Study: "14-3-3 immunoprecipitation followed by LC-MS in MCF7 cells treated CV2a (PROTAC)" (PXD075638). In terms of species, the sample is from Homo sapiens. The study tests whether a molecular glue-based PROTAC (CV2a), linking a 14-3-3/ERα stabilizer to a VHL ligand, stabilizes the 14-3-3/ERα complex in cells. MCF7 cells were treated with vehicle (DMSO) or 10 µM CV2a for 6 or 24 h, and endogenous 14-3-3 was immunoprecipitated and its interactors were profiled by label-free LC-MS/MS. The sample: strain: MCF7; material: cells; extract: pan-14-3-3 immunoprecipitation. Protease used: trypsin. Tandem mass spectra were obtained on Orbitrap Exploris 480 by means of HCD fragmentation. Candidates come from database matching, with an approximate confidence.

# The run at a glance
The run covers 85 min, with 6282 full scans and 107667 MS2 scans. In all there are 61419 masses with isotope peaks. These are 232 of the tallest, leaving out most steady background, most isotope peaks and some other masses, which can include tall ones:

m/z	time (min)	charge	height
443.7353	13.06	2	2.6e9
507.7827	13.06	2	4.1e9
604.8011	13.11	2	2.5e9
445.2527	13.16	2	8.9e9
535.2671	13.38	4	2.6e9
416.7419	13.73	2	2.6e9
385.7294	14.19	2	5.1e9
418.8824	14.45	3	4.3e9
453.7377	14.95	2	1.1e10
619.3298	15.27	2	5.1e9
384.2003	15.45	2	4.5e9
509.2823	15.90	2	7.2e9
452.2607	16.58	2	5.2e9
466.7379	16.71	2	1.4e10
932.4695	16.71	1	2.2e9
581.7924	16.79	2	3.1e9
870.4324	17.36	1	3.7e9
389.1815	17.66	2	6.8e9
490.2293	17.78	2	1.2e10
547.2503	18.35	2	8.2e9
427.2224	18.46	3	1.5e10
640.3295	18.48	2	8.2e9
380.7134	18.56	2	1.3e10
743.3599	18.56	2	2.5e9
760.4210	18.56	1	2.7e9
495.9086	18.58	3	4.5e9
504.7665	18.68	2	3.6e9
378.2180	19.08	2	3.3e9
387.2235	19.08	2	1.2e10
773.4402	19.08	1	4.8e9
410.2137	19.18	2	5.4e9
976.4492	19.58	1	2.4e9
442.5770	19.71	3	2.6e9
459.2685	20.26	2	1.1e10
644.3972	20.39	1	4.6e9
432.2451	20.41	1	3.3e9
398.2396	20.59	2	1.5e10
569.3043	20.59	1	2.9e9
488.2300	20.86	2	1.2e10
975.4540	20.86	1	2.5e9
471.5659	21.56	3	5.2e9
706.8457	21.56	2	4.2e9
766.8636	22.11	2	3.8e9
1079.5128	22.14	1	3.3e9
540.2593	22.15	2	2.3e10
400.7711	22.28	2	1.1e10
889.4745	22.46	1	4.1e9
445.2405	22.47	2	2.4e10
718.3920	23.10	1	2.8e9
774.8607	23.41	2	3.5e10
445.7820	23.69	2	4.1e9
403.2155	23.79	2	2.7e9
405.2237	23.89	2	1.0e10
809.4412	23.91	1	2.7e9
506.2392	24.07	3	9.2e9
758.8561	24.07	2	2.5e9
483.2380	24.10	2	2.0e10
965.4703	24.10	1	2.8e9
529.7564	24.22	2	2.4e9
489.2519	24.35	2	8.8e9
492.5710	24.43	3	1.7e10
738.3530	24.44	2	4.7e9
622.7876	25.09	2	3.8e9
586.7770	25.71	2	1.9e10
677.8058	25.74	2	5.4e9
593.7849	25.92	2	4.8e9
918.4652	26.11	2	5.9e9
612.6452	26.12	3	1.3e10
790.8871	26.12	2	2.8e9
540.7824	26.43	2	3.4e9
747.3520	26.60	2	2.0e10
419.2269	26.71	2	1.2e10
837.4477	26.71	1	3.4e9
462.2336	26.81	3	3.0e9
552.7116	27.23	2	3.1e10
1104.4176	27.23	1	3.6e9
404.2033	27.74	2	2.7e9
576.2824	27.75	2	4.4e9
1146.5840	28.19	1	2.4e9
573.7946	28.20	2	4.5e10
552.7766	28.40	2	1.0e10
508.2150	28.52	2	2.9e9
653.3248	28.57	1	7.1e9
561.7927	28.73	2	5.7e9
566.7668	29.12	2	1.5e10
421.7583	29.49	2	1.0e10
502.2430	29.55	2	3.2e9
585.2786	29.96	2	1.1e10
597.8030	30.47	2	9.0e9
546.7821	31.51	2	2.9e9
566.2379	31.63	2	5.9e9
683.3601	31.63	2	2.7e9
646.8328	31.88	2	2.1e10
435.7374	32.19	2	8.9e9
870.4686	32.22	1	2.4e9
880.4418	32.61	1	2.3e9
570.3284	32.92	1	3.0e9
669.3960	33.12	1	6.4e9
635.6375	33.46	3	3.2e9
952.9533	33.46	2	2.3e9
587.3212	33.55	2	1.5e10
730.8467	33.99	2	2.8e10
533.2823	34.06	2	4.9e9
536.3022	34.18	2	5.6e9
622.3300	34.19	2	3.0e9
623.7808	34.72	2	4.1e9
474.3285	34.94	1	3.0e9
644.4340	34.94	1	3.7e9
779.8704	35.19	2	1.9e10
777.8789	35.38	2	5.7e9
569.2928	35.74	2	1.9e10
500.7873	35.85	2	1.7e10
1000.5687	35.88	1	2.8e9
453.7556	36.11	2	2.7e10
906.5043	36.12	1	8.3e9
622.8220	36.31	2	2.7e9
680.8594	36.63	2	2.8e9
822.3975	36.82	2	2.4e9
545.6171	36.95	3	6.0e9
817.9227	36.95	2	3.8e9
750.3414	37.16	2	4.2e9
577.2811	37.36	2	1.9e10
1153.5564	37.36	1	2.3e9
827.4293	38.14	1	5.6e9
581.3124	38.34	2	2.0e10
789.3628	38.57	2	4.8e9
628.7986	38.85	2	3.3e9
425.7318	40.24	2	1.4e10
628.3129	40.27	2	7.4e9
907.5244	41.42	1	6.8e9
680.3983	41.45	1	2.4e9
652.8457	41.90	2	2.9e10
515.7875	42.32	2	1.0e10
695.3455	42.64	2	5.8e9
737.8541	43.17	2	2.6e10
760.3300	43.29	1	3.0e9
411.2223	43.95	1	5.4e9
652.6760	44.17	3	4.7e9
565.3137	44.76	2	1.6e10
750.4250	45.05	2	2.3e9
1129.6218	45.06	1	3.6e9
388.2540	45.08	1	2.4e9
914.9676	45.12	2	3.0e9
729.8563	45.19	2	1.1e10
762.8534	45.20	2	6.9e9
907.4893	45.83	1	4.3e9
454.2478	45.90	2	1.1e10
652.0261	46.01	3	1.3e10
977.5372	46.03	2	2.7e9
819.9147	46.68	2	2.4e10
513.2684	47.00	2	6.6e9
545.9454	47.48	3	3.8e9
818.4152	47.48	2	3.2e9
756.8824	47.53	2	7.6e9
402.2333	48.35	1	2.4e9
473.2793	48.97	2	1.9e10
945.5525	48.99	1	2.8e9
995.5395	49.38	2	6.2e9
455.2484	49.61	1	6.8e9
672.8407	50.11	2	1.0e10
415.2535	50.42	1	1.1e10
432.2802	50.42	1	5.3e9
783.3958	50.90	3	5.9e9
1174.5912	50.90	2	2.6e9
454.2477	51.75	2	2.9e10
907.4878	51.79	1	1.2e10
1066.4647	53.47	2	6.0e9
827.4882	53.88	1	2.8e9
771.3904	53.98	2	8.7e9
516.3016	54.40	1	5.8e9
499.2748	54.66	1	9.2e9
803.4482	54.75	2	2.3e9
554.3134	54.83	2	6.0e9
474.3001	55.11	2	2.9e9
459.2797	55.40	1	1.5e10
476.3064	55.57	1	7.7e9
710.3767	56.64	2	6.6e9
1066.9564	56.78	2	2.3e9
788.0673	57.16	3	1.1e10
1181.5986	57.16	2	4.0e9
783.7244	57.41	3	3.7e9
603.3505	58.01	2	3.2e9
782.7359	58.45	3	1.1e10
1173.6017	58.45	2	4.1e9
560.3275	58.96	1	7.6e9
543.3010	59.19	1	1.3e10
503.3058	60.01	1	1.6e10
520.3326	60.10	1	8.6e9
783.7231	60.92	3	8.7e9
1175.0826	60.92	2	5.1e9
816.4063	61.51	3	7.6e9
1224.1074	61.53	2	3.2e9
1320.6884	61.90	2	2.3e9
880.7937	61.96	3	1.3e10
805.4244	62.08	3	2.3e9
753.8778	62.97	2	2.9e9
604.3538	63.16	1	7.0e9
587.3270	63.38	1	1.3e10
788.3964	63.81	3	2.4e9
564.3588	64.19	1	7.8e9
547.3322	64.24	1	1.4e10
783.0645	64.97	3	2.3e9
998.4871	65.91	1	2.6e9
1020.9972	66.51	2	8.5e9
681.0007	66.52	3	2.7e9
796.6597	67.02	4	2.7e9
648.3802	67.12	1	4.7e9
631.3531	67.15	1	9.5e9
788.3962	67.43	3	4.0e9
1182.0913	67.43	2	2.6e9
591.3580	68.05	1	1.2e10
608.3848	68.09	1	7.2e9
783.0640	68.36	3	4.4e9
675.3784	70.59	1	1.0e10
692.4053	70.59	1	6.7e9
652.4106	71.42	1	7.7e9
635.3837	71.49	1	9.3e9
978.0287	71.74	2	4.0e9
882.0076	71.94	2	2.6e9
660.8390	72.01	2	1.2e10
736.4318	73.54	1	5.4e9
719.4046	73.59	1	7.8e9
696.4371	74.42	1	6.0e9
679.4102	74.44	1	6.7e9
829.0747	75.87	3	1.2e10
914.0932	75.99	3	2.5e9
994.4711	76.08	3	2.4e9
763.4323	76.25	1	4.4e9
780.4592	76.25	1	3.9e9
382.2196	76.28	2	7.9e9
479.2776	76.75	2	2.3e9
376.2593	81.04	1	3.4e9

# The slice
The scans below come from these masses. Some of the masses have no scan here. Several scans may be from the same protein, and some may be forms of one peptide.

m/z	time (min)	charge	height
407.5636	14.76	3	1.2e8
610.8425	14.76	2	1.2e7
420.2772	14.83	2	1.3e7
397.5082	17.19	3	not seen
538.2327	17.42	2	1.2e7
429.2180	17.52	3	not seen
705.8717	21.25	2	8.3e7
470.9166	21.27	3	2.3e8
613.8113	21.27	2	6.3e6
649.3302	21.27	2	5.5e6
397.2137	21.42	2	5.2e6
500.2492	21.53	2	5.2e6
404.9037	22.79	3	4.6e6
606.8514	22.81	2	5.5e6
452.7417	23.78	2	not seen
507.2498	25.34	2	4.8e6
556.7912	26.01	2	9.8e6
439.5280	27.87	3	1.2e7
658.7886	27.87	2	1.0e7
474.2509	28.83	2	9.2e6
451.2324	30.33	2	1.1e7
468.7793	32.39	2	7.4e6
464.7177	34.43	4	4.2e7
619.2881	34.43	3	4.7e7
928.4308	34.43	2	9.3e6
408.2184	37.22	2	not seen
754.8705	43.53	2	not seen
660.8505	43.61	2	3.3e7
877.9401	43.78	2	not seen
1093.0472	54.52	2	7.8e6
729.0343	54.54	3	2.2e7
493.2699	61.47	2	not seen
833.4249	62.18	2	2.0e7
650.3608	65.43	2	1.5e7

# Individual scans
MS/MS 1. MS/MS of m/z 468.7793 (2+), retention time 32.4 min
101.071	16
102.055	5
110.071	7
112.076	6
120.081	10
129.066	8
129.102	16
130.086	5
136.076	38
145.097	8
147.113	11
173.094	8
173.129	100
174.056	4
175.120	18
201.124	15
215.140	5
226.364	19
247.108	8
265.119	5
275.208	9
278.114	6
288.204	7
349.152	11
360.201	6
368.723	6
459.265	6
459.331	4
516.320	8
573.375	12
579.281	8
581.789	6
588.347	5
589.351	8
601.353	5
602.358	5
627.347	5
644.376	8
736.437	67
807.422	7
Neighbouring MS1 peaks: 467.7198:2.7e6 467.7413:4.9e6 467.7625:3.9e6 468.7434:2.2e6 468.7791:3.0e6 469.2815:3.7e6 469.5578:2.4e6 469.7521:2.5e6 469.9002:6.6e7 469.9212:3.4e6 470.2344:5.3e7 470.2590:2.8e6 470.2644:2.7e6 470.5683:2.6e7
Call: SIYNALKK (high)
Source protein: Plectin (PLEC, Q15149)
Fragment matches: y1 147.113 | y2 275.208 | y4 459.331 | y5 573.375 | y6 736.437 | y6(2+) 368.723 | b2 201.124 | y1-H2O 129.102 | y1-NH3 130.086 | a2 173.129 | internal YN 278.114 | internal YNA 349.152 | imm. Y 136.076

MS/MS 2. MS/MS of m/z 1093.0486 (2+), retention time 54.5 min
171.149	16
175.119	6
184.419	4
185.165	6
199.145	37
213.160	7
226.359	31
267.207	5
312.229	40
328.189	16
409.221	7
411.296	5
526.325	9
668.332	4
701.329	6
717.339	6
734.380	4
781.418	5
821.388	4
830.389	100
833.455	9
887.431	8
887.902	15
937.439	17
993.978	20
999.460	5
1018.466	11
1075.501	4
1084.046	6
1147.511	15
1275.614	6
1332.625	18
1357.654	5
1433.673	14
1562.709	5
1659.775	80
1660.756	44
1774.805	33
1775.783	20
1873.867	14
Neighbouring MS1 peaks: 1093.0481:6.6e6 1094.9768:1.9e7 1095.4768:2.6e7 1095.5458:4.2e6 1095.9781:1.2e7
Call: VVIVDPETGKEMSVYEAYR (high)
Source protein: Plectin (PLEC, Q15149)
Fragment matches: y1 175.119 | y3 409.221 | y5 701.329 | y7 887.431 | y8 1018.466 | y9 1147.511 | y10 1275.614 | y11 1332.625 | y12 1433.673 | y12(2+) 717.339 | y13 1562.709 | y14 1659.775 | y14(2+) 830.389 | y15 1774.805 | y15(2+) 887.902 | y16 1873.867 | y16(2+) 937.439 | y17(2+) 993.978 | b2 199.145 | b3 312.229 | b4 411.296 | b5 526.325 | y14-H2O(2+) 821.388 | b14-NH3(2+) 734.380 | a2 171.149 | precursor-H2O(2+) 1084.046 | internal VI-CO 185.165 | internal VI 213.160 | internal IVD 328.189

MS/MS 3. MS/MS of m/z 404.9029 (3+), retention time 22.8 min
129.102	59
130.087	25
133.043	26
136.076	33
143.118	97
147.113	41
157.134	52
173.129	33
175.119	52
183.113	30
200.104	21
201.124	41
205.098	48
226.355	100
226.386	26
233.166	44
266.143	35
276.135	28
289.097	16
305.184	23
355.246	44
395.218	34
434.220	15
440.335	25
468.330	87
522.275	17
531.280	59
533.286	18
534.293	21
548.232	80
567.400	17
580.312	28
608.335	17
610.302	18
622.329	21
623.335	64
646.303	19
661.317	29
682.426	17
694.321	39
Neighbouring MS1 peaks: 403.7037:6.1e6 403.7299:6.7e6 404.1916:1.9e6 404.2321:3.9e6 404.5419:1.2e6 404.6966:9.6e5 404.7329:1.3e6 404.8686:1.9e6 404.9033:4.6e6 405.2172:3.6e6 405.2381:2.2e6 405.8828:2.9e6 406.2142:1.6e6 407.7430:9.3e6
Call: RVVIVDPETGK (high)
Source protein: Plectin (PLEC, Q15149)
Fragment matches: y1 147.113 | y3 305.184 | y5 531.280 | y5(2+) 266.143 | y6 646.303 | b3 355.246 | b4 468.330 | b5 567.400 | b6 682.426 | y1-H2O 129.102 | y1-NH3 130.087 | a4 440.335

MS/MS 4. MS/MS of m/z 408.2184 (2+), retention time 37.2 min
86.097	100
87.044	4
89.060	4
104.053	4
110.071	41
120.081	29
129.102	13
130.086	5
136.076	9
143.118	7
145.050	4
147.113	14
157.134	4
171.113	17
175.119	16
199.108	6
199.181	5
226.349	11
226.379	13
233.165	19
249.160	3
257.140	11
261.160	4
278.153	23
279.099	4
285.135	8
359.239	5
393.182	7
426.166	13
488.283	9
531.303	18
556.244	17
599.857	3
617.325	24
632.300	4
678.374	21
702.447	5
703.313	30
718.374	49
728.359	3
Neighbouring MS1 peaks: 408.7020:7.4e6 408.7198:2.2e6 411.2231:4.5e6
Call: PTEEALR (high)
Source protein: Plectin (PLEC, Q15149)
Fragment matches: y1 175.119 | y3 359.239 | y4 488.283 | y5 617.325 | y6 718.374 | b2 199.108 | a2 171.113 | imm. L/I 86.097

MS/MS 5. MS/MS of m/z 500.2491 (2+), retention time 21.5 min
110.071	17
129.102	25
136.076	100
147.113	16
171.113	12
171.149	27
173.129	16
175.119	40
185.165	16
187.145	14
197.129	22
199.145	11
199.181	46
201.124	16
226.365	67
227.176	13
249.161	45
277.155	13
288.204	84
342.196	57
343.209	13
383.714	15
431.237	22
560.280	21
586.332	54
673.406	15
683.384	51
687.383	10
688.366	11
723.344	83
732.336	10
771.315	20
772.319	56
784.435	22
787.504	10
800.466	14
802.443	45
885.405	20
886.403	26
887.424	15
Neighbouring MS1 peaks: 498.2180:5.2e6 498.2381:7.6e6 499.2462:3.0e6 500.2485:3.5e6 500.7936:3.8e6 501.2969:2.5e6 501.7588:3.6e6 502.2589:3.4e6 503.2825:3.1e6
Call: LYYEAGQR (high)
Source protein: Plectin (PLEC, Q15149)
Fragment matches: y1 175.119 | y4 431.237 | y5 560.280 | y6 723.344 | y7 886.403 | b2 277.155 | a2 249.161 | imm. Y 136.076

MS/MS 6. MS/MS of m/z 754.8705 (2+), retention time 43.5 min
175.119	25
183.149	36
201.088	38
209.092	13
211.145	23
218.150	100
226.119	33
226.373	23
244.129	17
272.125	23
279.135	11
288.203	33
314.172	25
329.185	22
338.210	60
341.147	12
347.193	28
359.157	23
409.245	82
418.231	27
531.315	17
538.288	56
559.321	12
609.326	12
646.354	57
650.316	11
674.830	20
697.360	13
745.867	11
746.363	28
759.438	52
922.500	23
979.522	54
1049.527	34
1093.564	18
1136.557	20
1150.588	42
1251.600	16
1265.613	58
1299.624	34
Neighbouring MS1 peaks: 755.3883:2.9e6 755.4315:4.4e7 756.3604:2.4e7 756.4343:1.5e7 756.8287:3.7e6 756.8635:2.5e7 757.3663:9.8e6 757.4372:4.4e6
Call: DKDGNGYISAAELR (high)
Source protein: Calmodulin-1 (CALM1, P0DP23)
Fragment matches: y1 175.119 | y2 288.203 | y5 559.321 | y6 646.354 | y7 759.438 | y8 922.500 | y9 979.522 | y10 1093.564 | y11 1150.588 | y12 1265.613 | y13(2+) 697.360 | b2 244.129 | b3 359.157 | b2-H2O 226.119 | b3-H2O 341.147 | precursor-H2O(2+) 745.867 | precursor-NH3(2+) 746.363 | internal AE 201.088 | internal AAE 272.125 | internal AEL 314.172

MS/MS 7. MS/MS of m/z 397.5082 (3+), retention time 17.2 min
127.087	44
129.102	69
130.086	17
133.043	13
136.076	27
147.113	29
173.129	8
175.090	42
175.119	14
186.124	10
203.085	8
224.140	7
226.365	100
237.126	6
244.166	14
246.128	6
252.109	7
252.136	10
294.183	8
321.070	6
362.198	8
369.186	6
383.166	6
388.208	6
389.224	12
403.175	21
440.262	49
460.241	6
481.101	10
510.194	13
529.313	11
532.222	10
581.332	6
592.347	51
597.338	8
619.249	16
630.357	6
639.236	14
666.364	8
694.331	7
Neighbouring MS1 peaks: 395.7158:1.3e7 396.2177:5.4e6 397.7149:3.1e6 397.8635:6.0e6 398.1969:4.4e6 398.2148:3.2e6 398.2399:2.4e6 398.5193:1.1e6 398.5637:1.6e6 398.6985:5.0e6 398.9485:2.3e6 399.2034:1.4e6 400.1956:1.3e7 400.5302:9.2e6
Call: C(+57.02)C(+57.02)C(+57.02)IEAHLK (low)
Source protein: Plectin (PLEC, Q15149), if the peptide is right
Fragment matches: y1 147.113 | y5 597.338 | b2 321.070 | b3 481.101 | y1-H2O 129.102 | y1-NH3 130.086 | a1 133.043

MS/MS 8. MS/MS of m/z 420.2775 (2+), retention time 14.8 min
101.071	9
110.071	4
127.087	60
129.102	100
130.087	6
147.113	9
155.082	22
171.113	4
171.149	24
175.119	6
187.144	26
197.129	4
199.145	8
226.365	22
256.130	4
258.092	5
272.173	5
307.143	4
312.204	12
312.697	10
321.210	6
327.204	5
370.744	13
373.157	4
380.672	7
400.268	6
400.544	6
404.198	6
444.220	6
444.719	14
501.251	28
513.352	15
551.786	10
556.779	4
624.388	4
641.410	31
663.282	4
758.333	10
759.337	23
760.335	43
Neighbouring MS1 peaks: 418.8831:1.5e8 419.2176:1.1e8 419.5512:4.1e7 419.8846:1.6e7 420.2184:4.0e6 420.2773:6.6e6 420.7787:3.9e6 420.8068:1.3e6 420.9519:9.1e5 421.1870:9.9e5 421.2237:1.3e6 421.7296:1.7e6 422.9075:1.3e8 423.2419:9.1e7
Call: VVQLKPR (high)
Source protein: Plectin (PLEC, Q15149)
Fragment matches: y1 175.119 | y2 272.173 | y3 400.268 | y4 513.352 | y5 641.410 | y5(2+) 321.210 | y6(2+) 370.744 | b2 199.145 | b3 327.204 | y5-NH3 624.388 | y5-NH3(2+) 312.697 | a2 171.149 | imm. Q 101.071

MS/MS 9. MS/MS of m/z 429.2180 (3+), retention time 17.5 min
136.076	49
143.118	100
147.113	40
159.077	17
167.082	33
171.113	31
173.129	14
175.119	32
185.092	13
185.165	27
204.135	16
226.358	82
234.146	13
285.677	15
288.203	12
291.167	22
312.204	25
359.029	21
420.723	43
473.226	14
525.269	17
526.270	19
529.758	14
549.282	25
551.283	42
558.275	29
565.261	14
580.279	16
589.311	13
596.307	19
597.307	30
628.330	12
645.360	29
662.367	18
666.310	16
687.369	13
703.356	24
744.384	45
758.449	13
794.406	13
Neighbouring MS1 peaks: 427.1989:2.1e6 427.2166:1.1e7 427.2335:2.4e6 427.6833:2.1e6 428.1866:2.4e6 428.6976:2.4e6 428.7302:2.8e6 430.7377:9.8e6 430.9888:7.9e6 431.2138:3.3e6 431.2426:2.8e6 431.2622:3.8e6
Call: AVTGYKDPYSGK (high)
Source protein: Plectin (PLEC, Q15149)
Fragment matches: y1 147.113 | y2 204.135 | y3 291.167 | y5 551.283 | y6 666.310 | y7 794.406 | y10(2+) 558.275 | b2 171.113 | a2 143.118 | imm. Y 136.076

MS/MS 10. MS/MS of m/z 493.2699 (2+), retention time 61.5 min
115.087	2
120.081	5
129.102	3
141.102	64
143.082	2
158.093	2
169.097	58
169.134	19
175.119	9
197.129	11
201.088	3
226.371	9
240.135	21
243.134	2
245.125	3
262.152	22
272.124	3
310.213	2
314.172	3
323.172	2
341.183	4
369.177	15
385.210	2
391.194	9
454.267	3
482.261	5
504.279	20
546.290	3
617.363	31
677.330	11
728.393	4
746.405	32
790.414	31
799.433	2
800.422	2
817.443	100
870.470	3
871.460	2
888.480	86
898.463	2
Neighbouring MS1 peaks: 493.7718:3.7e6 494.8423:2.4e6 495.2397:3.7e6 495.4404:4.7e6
Call: PAAELLESR (high)
Source protein: Plectin (PLEC, Q15149)
Fragment matches: y1 175.119 | y2 262.152 | y3 391.194 | y4 504.279 | y5 617.363 | y6 746.405 | y7 817.443 | y8 888.480 | b2 169.097 | b3 240.135 | b4 369.177 | b5 482.261 | y1-NH3 158.093 | y2-NH3 245.125 | y6-H2O 728.393 | y7-H2O 799.433 | y7-NH3 800.422 | y8-H2O 870.470 | y8-NH3 871.460 | a2 141.102 | a4 341.183 | a5 454.267 | internal AA-CO 115.087 | internal AA 143.082 | internal AE 201.088 | internal EL 243.134 | internal AAE 272.124 | internal AEL 314.172 | internal AAEL 385.210

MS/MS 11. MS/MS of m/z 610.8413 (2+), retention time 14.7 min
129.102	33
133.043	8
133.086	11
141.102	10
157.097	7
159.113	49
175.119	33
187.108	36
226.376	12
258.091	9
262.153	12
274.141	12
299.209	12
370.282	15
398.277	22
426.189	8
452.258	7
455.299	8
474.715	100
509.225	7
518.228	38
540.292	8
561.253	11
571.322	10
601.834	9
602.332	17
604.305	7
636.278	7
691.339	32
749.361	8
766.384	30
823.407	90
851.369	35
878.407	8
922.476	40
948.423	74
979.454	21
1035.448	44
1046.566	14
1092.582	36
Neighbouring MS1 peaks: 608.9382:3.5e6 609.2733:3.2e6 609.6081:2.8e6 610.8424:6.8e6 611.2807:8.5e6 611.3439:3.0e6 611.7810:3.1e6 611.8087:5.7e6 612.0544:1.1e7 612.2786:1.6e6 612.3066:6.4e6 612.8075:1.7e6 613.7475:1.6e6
Call: KGLVGPELHDR (high)
Source protein: Plectin (PLEC, Q15149)
Fragment matches: y1 175.119 | y4 540.292 | y6 766.384 | y7 823.407 | y8 922.476 | y10 1092.582 | b3 299.209 | b4 398.277 | b5 455.299 | b10 1046.566 | y6-NH3 749.361 | a4 370.282 | precursor-H2O(2+) 601.834 | precursor-NH3(2+) 602.332
Probable co-eluting peptide: SVSPC(+57.02)SNVESR [z=2] - b2 187.108 | y2 262.153 | b3 274.141 | y5 604.305 | y6 691.339 | y7 851.369 | y8 948.423 | y9 1035.448

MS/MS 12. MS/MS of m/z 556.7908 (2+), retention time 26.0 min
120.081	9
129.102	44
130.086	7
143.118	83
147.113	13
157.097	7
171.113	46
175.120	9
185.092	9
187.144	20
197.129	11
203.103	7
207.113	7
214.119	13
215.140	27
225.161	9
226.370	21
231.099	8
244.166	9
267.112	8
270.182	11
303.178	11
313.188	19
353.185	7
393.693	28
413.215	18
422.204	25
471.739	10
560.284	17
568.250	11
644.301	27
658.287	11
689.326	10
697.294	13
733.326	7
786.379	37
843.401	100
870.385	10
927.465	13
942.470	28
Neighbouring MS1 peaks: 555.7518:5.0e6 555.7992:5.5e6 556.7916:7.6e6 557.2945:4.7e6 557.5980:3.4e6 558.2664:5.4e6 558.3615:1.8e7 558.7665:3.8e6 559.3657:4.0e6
Call: GLVGPEFHEK (high)
Source protein: Plectin (PLEC, Q15149)
Fragment matches: y1 147.113 | y3 413.215 | y4 560.284 | y5 689.326 | y6 786.379 | y6(2+) 393.693 | y7 843.401 | y7(2+) 422.204 | y8 942.470 | y8(2+) 471.739 | b2 171.113 | b3 270.182 | y1-H2O 129.102 | y1-NH3 130.086 | a2 143.118 | internal VG 157.097 | imm. F 120.081

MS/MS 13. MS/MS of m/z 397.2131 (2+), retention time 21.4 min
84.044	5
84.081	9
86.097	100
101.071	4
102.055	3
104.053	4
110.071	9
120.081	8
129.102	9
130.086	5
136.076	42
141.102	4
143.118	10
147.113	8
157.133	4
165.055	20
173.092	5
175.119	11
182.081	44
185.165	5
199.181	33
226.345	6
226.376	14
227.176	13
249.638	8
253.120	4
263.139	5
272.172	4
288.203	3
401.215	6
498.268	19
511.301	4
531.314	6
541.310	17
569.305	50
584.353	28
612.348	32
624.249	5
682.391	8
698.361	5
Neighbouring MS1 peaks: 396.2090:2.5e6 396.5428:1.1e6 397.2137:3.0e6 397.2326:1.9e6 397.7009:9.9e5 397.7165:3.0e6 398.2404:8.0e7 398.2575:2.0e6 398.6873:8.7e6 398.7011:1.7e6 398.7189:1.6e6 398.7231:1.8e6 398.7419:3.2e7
Call: no reliable match

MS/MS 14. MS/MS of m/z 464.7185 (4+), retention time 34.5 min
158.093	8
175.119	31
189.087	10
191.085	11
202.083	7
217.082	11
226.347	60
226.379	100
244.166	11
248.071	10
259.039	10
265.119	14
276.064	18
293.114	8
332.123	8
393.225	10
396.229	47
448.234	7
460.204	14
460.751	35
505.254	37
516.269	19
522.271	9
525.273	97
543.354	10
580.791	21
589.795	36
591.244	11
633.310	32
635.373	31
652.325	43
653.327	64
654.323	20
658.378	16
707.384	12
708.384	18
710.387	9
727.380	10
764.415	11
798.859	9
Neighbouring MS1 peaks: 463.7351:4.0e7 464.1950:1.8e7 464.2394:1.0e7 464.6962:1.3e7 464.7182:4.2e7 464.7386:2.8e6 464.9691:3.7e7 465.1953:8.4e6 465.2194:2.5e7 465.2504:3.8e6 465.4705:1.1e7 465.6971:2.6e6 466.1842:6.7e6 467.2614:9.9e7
Call: MKDTDSEEEIREAFR (high)
Source protein: Calmodulin-1 (CALM1, P0DP23)
Fragment matches: y1 175.119 | y3 393.225 | y4 522.271 | y6(2+) 396.229 | y7(2+) 460.751 | y8(2+) 525.273 | y9(2+) 589.795 | y10(2+) 633.310 | y13(2+) 798.859 | b5 591.244 | y1-NH3 158.093 | y8-H2O(2+) 516.269 | y9-H2O(2+) 580.791 | internal KDTD 460.204

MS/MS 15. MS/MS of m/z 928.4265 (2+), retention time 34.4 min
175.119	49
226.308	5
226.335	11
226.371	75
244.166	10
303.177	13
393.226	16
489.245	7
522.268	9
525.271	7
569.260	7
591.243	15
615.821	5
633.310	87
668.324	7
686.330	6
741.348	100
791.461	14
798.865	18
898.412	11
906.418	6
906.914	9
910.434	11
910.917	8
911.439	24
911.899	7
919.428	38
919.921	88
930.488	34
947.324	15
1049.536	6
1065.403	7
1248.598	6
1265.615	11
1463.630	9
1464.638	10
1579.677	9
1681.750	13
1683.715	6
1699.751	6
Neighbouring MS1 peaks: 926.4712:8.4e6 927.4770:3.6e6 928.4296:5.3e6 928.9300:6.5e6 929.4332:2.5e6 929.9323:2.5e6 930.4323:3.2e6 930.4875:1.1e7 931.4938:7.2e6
The same neutral mass as scan 14, in a different charge state and at about the same time. Shared peaks include scan 14's b5, y1, y3, y4, y8(2+), y10(2+) and y13(2+).
Call: MKDTDSEEEIREAFR (high)
Source protein: Calmodulin-1 (CALM1, P0DP23)
Fragment matches: y1 175.119 | y3 393.226 | y4 522.268 | y6 791.461 | y8 1049.536 | y8(2+) 525.271 | y10 1265.615 | y10(2+) 633.310 | y12(2+) 741.348 | y13(2+) 798.865 | b5 591.243 | b9 1065.403 | b12 1463.630 | b14 1681.750 | y10-NH3 1248.598 | y13-NH3 1579.677 | precursor-H2O(2+) 919.428 | precursor-NH3(2+) 919.921 | b12 13C 1464.638

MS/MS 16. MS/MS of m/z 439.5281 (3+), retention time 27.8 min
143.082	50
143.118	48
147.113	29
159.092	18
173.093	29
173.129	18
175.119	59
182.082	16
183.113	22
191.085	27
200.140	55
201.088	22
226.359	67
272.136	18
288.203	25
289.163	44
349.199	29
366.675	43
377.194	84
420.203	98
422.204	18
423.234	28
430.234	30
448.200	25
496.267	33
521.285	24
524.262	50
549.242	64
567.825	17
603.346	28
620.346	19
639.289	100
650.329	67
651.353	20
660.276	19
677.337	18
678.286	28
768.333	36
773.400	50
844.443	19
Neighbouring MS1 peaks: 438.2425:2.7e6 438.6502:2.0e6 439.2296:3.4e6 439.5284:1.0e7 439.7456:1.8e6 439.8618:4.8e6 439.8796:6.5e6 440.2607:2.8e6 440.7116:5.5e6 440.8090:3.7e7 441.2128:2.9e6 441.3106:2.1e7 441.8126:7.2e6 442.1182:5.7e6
Call: RGYFDEEMNR (high)
Source protein: Plectin (PLEC, Q15149) (or a close relative)
Fragment matches: y1 175.119 | y2 289.163 | y3 420.203 | y4 549.242 | y5 678.286 | b3 377.194 | b4 524.262 | b5 639.289 | b6 768.333 | y2-NH3 272.136 | y5-H2O 660.276 | a3 349.199 | a4 496.267

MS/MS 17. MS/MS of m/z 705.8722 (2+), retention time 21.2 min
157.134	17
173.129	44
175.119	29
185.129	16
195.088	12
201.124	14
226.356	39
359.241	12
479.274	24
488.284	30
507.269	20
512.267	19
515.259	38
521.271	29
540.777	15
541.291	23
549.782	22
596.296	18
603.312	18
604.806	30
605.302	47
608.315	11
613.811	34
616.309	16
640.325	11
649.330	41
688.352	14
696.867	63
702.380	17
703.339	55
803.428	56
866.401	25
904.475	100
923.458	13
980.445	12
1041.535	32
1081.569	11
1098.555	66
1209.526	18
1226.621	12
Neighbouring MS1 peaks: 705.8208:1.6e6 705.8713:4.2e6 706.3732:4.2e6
Call: LAQGHTTVDELAR (high)
Source protein: Plectin (PLEC, Q15149)
Fragment matches: y1 175.119 | y3 359.241 | y4 488.284 | y5 603.312 | y6 702.380 | y7 803.428 | y8 904.475 | y9 1041.535 | y9(2+) 521.271 | y10 1098.555 | y10(2+) 549.782 | y11 1226.621 | y11(2+) 613.811 | y12(2+) 649.330 | b2 185.129 | b5 507.269 | b6 608.315 | b9 923.458 | y9-H2O(2+) 512.267 | y10-H2O(2+) 540.777 | y11-H2O(2+) 604.806 | y11-NH3(2+) 605.302 | y12-H2O(2+) 640.325 | a2 157.134 | a5 479.274 | precursor-H2O(2+) 696.867 | internal GH 195.088
Probable co-eluting peptide: SLDNNYSTPNER [z=2] - b2 201.124 | y4 515.259 | y5 616.309 | y6 703.339 | y7 866.401 | y8 980.445

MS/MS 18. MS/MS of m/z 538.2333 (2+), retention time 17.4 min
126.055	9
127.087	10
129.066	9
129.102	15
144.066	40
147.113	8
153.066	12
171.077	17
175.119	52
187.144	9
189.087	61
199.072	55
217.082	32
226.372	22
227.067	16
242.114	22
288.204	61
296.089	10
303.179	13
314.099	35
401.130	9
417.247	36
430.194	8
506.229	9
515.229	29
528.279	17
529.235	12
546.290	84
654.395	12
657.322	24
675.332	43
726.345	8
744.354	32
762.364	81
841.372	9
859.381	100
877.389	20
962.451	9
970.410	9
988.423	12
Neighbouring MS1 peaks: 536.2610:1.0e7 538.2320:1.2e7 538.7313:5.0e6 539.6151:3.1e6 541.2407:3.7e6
Call: DTD(-18.01)SEEEIR (medium) / DTDS(-18.01)EEEIR (very low)
The fragments leave the site open.
Source protein: Calmodulin-1 (CALM1, P0DP23)
Fragment matches, taking the likeliest candidate: y1 175.119 | y2 288.204 | y3 417.247 | y4 546.290 | y5 675.332 | y6 762.364 | y7 859.381 | y7(2+) 430.194 | b2 217.082 | b3 314.099 | b4 401.130 | y4-H2O 528.279 | y5-H2O 657.322 | y6-H2O 744.354 | y7-H2O 841.372 | b2-H2O 199.072 | b3-H2O 296.089 | a2 189.087

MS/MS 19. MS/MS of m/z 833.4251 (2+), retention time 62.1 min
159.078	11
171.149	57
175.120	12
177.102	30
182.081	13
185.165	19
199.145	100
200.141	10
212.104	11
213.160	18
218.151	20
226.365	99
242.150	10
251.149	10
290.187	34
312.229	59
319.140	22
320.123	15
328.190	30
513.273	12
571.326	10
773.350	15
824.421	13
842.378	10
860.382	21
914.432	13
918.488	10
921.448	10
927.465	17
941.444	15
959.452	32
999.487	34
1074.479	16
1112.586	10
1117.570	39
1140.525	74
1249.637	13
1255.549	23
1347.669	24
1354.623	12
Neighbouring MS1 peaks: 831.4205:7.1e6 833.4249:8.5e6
Against scan 2, the neutral mass is about 519.25 Da lighter. The peaks in common include that scan's b2 and b3. Shifted by that mass: that scan's y5 to 182.081 (y1 here), y12 to 914.432 (y8 here), y14 to 1140.525 (y10 here), y15 to 1255.549 (y11 here), y16 to 1354.623 (y12 here).
Call: VVIVDPETGKEMSVY (fairly high)
Source protein: Plectin (PLEC, Q15149)
Fragment matches: y1 182.081 | y8 914.432 | y10 1140.525 | y11 1255.549 | y12 1354.623 | b2 199.145 | b3 312.229 | a2 171.149 | precursor-H2O(2+) 824.421 | internal IVD 328.190

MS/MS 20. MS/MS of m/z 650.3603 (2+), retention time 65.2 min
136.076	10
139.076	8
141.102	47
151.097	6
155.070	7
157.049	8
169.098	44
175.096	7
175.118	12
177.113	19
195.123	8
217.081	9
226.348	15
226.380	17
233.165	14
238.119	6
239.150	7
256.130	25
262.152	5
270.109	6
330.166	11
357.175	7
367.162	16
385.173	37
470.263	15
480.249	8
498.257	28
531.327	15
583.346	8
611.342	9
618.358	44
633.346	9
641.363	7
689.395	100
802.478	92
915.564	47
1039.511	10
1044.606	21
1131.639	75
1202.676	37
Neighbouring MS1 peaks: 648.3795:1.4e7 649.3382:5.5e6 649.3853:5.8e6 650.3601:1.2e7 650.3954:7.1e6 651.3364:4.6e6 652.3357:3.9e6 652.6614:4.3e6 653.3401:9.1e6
Call: PASELLASGVLSR (fairly high)
Source protein: Plectin (PLEC, Q15149)
Fragment matches: y1 175.118 | y2 262.152 | y5 531.327 | y6 618.358 | y7 689.395 | y8 802.478 | y9 915.564 | y10 1044.606 | y11 1131.639 | y12 1202.676 | b2 169.098 | b3 256.130 | b4 385.173 | b5 498.257 | b6 611.342 | b3-H2O 238.119 | b4-H2O 367.162 | b5-H2O 480.249 | a2 141.102 | a4 357.175 | a5 470.263 | a6 583.346 | precursor-H2O(2+) 641.363 | internal SE 217.081 | internal SEL 330.166

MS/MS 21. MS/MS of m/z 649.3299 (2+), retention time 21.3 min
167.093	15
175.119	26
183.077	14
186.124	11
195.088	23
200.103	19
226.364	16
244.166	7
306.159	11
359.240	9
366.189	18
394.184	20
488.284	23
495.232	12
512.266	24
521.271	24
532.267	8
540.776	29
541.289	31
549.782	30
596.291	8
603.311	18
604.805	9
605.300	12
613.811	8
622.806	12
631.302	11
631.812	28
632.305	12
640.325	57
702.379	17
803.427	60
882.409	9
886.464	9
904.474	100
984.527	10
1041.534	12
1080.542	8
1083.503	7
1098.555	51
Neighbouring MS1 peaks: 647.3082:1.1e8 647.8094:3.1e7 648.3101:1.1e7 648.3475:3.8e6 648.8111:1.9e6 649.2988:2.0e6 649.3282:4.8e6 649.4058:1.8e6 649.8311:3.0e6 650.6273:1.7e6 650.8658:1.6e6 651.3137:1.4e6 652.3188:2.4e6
Compared with scan 17, the neutral mass is about 113.08 Da lighter. The two peak together, so the shorter may have broken off the longer in the ion source. Shared peaks include that scan's y6, y7, y8, y9, y9(2+), y10, y10(2+) and y11(2+). Moved by the same mass: scan 17's b5 to 394.184 (b4 here), b6 to 495.232 (b5 here).
Call: AQGHTTVDELAR (high)
Source protein: Plectin (PLEC, Q15149)
Fragment matches: y1 175.119 | y3 359.240 | y4 488.284 | y5 603.311 | y6 702.379 | y7 803.427 | y8 904.474 | y9 1041.534 | y9(2+) 521.271 | y10 1098.555 | y10(2+) 549.782 | y11(2+) 613.811 | b2 200.103 | b4 394.184 | b5 495.232 | y8-H2O 886.464 | y9-H2O(2+) 512.266 | y10-H2O 1080.542 | y10-H2O(2+) 540.776 | y11-H2O(2+) 604.805 | y11-NH3(2+) 605.300 | b2-NH3 183.077 | a4 366.189 | precursor-H2O(2+) 640.325 | internal GH-CO 167.093 | internal GH 195.088

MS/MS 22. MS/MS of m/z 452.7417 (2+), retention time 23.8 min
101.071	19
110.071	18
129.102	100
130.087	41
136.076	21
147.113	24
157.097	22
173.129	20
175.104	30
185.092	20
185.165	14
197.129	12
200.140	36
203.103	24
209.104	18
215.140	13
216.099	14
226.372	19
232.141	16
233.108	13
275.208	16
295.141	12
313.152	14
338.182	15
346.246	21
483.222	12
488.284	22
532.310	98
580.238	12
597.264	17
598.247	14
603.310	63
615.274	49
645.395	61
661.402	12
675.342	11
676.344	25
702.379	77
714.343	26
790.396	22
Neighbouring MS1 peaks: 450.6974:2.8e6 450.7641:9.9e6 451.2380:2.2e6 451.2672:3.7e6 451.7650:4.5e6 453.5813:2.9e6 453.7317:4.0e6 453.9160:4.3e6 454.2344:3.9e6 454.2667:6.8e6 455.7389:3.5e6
Compared with scan 21, this peptide measures about 393.18 Da lighter. Recurring here: that scan's y4, y5 and y6.
Call: TTVDELAR (medium)
Source protein: Plectin (PLEC, Q15149), if the peptide is right
Fragment matches: y4 488.284 | y5 603.310 | y6 702.379 | b2 203.103 | b2-H2O 185.092

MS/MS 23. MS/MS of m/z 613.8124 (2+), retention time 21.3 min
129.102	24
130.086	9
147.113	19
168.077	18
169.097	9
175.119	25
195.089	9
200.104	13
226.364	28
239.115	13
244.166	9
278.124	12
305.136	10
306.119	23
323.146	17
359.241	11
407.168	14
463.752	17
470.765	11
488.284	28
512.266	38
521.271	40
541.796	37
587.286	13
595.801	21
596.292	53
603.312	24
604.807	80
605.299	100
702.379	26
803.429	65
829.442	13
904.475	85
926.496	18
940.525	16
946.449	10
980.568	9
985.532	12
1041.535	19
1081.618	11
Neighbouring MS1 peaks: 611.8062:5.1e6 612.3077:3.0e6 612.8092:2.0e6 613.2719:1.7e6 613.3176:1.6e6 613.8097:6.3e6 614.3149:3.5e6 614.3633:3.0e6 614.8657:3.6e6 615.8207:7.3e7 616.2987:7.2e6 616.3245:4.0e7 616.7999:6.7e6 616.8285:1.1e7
Relative to scan 21, the neutral mass is about 71.03 Da lighter. The two peak together, so the shorter may have broken off the longer in the ion source. The peaks in common include that scan's y3, y4, y5, y6, y7, y8, y9 and y9(2+). Moved by the same mass: that scan's b4 to 323.146 (b3 here).
Call: QGHTTVDELAR (high)
Source protein: Plectin (PLEC, Q15149)
Fragment matches: y1 175.119 | y3 359.241 | y4 488.284 | y5 603.312 | y6 702.379 | y7 803.429 | y8 904.475 | y9 1041.535 | y9(2+) 521.271 | b3 323.146 | y9-H2O(2+) 512.266 | b2-H2O 168.077 | b3-H2O 305.136 | b3-NH3 306.119 | b4-NH3 407.168 | precursor-H2O(2+) 604.807 | precursor-NH3(2+) 605.299 | internal GH 195.089 | internal HT 239.115

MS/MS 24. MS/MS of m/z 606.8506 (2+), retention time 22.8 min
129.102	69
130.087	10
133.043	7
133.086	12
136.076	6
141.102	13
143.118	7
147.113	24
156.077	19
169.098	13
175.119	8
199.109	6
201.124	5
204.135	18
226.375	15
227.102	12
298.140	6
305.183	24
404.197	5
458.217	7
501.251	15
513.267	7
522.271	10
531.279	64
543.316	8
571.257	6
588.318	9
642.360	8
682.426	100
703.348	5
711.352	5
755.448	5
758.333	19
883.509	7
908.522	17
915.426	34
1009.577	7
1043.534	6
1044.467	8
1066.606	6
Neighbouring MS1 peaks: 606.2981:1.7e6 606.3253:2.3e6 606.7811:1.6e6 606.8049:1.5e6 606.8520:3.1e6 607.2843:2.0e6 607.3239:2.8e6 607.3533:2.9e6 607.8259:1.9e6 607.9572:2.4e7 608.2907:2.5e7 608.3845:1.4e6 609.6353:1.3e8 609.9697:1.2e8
The same neutral mass as scan 3, in a different charge state and at about the same time. Recurring here: scan 3's b6, y1, y3 and y5.
Call: RVVIVDPETGK (fairly high)
Source protein: Plectin (PLEC, Q15149)
Fragment matches: y1 147.113 | y2 204.135 | y3 305.183 | y5 531.279 | b6 682.426 | b8 908.522 | b9 1009.577 | y1-H2O 129.102 | y1-NH3 130.087 | y5-H2O 513.267 | internal PE-CO 199.109 | internal PE 227.102

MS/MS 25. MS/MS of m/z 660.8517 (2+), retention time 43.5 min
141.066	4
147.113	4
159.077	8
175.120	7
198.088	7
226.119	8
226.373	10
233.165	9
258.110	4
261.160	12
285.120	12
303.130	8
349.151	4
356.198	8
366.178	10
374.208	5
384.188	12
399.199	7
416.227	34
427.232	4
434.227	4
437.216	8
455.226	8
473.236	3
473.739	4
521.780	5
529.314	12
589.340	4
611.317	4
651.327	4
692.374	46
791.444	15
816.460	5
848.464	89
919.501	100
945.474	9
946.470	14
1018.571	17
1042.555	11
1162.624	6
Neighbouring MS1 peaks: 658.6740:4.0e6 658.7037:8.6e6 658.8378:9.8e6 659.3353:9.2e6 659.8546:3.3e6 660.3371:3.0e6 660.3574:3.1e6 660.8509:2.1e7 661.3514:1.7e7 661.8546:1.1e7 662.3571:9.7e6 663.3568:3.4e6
Call: GTGSVAGVYLPGSR (high)
Source protein: Plectin (PLEC, Q15149)
Fragment matches: y1 175.120 | y4 416.227 | y5 529.314 | y6 692.374 | y7 791.444 | y8 848.464 | y9 919.501 | y10 1018.571 | y12 1162.624 | b2 159.077 | b4 303.130 | b6 473.236 | y4-NH3 399.199 | b2-H2O 141.066 | b3-H2O 198.088 | b4-H2O 285.120 | b5-H2O 384.188 | b6-H2O 455.226 | b8-H2O 611.317 | internal YLP 374.208

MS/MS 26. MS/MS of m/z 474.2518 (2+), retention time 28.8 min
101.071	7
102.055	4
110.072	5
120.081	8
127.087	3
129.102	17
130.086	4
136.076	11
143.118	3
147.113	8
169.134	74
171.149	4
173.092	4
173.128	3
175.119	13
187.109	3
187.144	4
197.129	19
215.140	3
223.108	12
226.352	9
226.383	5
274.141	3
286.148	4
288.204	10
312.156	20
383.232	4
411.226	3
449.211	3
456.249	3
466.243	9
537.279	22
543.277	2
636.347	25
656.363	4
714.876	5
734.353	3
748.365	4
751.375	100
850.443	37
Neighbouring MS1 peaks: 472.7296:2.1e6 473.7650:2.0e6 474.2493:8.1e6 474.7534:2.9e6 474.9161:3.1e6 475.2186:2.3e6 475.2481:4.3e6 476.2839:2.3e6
Call: PVDVAYQR (high)
Source protein: Plectin (PLEC, Q15149) (or a close relative)
Fragment matches: y1 175.119 | y3 466.243 | y4 537.279 | y5 636.347 | y6 751.375 | y7 850.443 | b2 197.129 | b3 312.156 | b4 411.226 | y3-NH3 449.211 | y6-NH3 734.353 | a2 169.134 | a4 383.232 | imm. Q 101.071 | imm. Y 136.076

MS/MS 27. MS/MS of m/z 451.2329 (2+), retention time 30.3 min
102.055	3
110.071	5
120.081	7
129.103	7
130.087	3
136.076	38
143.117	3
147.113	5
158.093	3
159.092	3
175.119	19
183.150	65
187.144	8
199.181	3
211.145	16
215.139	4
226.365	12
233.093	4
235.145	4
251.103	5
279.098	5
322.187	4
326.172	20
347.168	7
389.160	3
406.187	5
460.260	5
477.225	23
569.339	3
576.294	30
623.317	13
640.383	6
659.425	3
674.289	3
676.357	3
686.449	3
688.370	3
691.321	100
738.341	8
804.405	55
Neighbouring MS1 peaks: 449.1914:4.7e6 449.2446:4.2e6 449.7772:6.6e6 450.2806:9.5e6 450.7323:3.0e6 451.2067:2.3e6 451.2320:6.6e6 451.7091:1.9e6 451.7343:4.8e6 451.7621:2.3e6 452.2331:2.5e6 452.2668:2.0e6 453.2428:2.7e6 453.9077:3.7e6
Call: PLDVAC(+57.02)AR (high)
Source protein: Plectin (PLEC, Q15149)
Fragment matches: y1 175.119 | y3 406.187 | y4 477.225 | y5 576.294 | y6 691.321 | y7 804.405 | b2 211.145 | b3 326.172 | y1-NH3 158.093 | y3-NH3 389.160 | y6-NH3 674.289 | a2 183.150

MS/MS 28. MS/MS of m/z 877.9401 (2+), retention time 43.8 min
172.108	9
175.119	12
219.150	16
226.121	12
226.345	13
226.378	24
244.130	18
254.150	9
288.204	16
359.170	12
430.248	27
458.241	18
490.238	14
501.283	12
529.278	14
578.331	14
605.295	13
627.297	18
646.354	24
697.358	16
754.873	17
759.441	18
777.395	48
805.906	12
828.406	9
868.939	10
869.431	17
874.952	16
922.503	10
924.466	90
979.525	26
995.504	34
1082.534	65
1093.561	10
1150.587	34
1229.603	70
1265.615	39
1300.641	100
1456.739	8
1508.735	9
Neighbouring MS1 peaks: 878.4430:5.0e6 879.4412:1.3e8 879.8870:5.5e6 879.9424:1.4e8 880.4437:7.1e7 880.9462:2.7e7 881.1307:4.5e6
Against scan 6, this peptide measures about 246.14 Da heavier. The peaks in common include that scan's y6, y7, y8, y9, y10, y11, y12 and y13(2+). Moved by the same mass: scan 6's b3 to 605.295 (b5 here).
Call: VFDKDGNGYISAAELR (high)
Source protein: Calmodulin-1 (CALM1, P0DP23)
Fragment matches: y1 175.119 | y2 288.204 | y6 646.354 | y7 759.441 | y8 922.503 | y9 979.525 | y10 1093.561 | y11 1150.587 | y12 1265.615 | y13(2+) 697.358 | y14 1508.735 | y14(2+) 754.873 | y15(2+) 828.406 | b5 605.295 | a2 219.150 | precursor-H2O(2+) 868.939 | precursor-NH3(2+) 869.431

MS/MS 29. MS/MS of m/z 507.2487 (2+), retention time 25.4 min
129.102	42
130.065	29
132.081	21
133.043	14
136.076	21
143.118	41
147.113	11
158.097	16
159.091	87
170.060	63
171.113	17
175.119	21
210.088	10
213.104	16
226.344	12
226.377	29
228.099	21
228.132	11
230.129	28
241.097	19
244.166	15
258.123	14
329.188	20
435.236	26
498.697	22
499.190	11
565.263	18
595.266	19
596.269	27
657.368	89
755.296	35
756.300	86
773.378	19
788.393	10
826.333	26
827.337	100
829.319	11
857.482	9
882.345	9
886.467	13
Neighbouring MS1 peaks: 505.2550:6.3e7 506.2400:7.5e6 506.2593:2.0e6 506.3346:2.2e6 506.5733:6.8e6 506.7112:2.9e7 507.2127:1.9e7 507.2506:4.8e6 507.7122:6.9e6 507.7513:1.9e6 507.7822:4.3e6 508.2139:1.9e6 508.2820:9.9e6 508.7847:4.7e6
Call: unidentified

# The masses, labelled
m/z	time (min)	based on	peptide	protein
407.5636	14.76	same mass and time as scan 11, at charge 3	KGLVGPELHDR	PLEC
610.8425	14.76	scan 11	KGLVGPELHDR	PLEC
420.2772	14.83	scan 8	VVQLKPR	PLEC
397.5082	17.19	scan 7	C(+57.02)C(+57.02)C(+57.02)IEAHLK (uncertain)	PLEC, if the peptide is right
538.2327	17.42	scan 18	DTD(-18.01)SEEEIR (site uncertain)	CALM1
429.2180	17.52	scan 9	AVTGYKDPYSGK	PLEC
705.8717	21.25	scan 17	LAQGHTTVDELAR	PLEC
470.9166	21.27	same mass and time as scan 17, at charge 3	LAQGHTTVDELAR	PLEC
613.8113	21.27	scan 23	QGHTTVDELAR	PLEC
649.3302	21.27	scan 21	AQGHTTVDELAR	PLEC
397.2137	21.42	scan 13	unknown	-
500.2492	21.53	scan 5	LYYEAGQR	PLEC
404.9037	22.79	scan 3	RVVIVDPETGK	PLEC
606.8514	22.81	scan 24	RVVIVDPETGK	PLEC
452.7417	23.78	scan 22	TTVDELAR (uncertain)	PLEC, if the peptide is right
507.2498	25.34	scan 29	unknown	-
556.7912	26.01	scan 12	GLVGPEFHEK	PLEC
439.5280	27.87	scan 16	RGYFDEEMNR	PLEC (or a close relative)
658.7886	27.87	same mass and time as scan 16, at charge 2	RGYFDEEMNR	PLEC (or a close relative)
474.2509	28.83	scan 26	PVDVAYQR	PLEC (or a close relative)
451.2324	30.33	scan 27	PLDVAC(+57.02)AR	PLEC
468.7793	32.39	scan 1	SIYNALKK	PLEC
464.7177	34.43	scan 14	MKDTDSEEEIREAFR	CALM1
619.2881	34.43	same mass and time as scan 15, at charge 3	MKDTDSEEEIREAFR	CALM1
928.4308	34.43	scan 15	MKDTDSEEEIREAFR	CALM1
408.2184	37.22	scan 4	PTEEALR	PLEC
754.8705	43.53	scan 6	DKDGNGYISAAELR	CALM1
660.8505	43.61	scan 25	GTGSVAGVYLPGSR	PLEC
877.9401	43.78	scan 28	VFDKDGNGYISAAELR	CALM1
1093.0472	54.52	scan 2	VVIVDPETGKEMSVYEAYR	PLEC
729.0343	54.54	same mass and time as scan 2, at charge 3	VVIVDPETGKEMSVYEAYR	PLEC
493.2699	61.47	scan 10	PAAELLESR	PLEC
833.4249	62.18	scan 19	VVIVDPETGKEMSVY	PLEC
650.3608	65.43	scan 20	PASELLASGVLSR	PLEC

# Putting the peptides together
- Scans 1, 2, 3, 4, 5, 8, 9, 10, 11, 12, 16, 17, 19, 20, 21, 23, 24, 25, 26 and 27: 19 peptides of Plectin (PLEC, Q15149). These scans cover residues 928-934, 2809-2821, 2969-2978, 3119-3127, 3176-3183, 3222-3231, 3290-3297, 3450-3462, 3621-3628, 3825-3838, 3887-3897, 3929-3935, 4147-4158, 4277-4296 and 4516-4523 of its 4684 residues. 2 of the peptides could also come from a close relative. Scans 7 and 22 may belong here too.
- Scans 6, 14, 15, 18 and 28: 4 peptides of Calmodulin-1 (CALM1, P0DP23). These scans cover residues 77-107 of its 149 residues.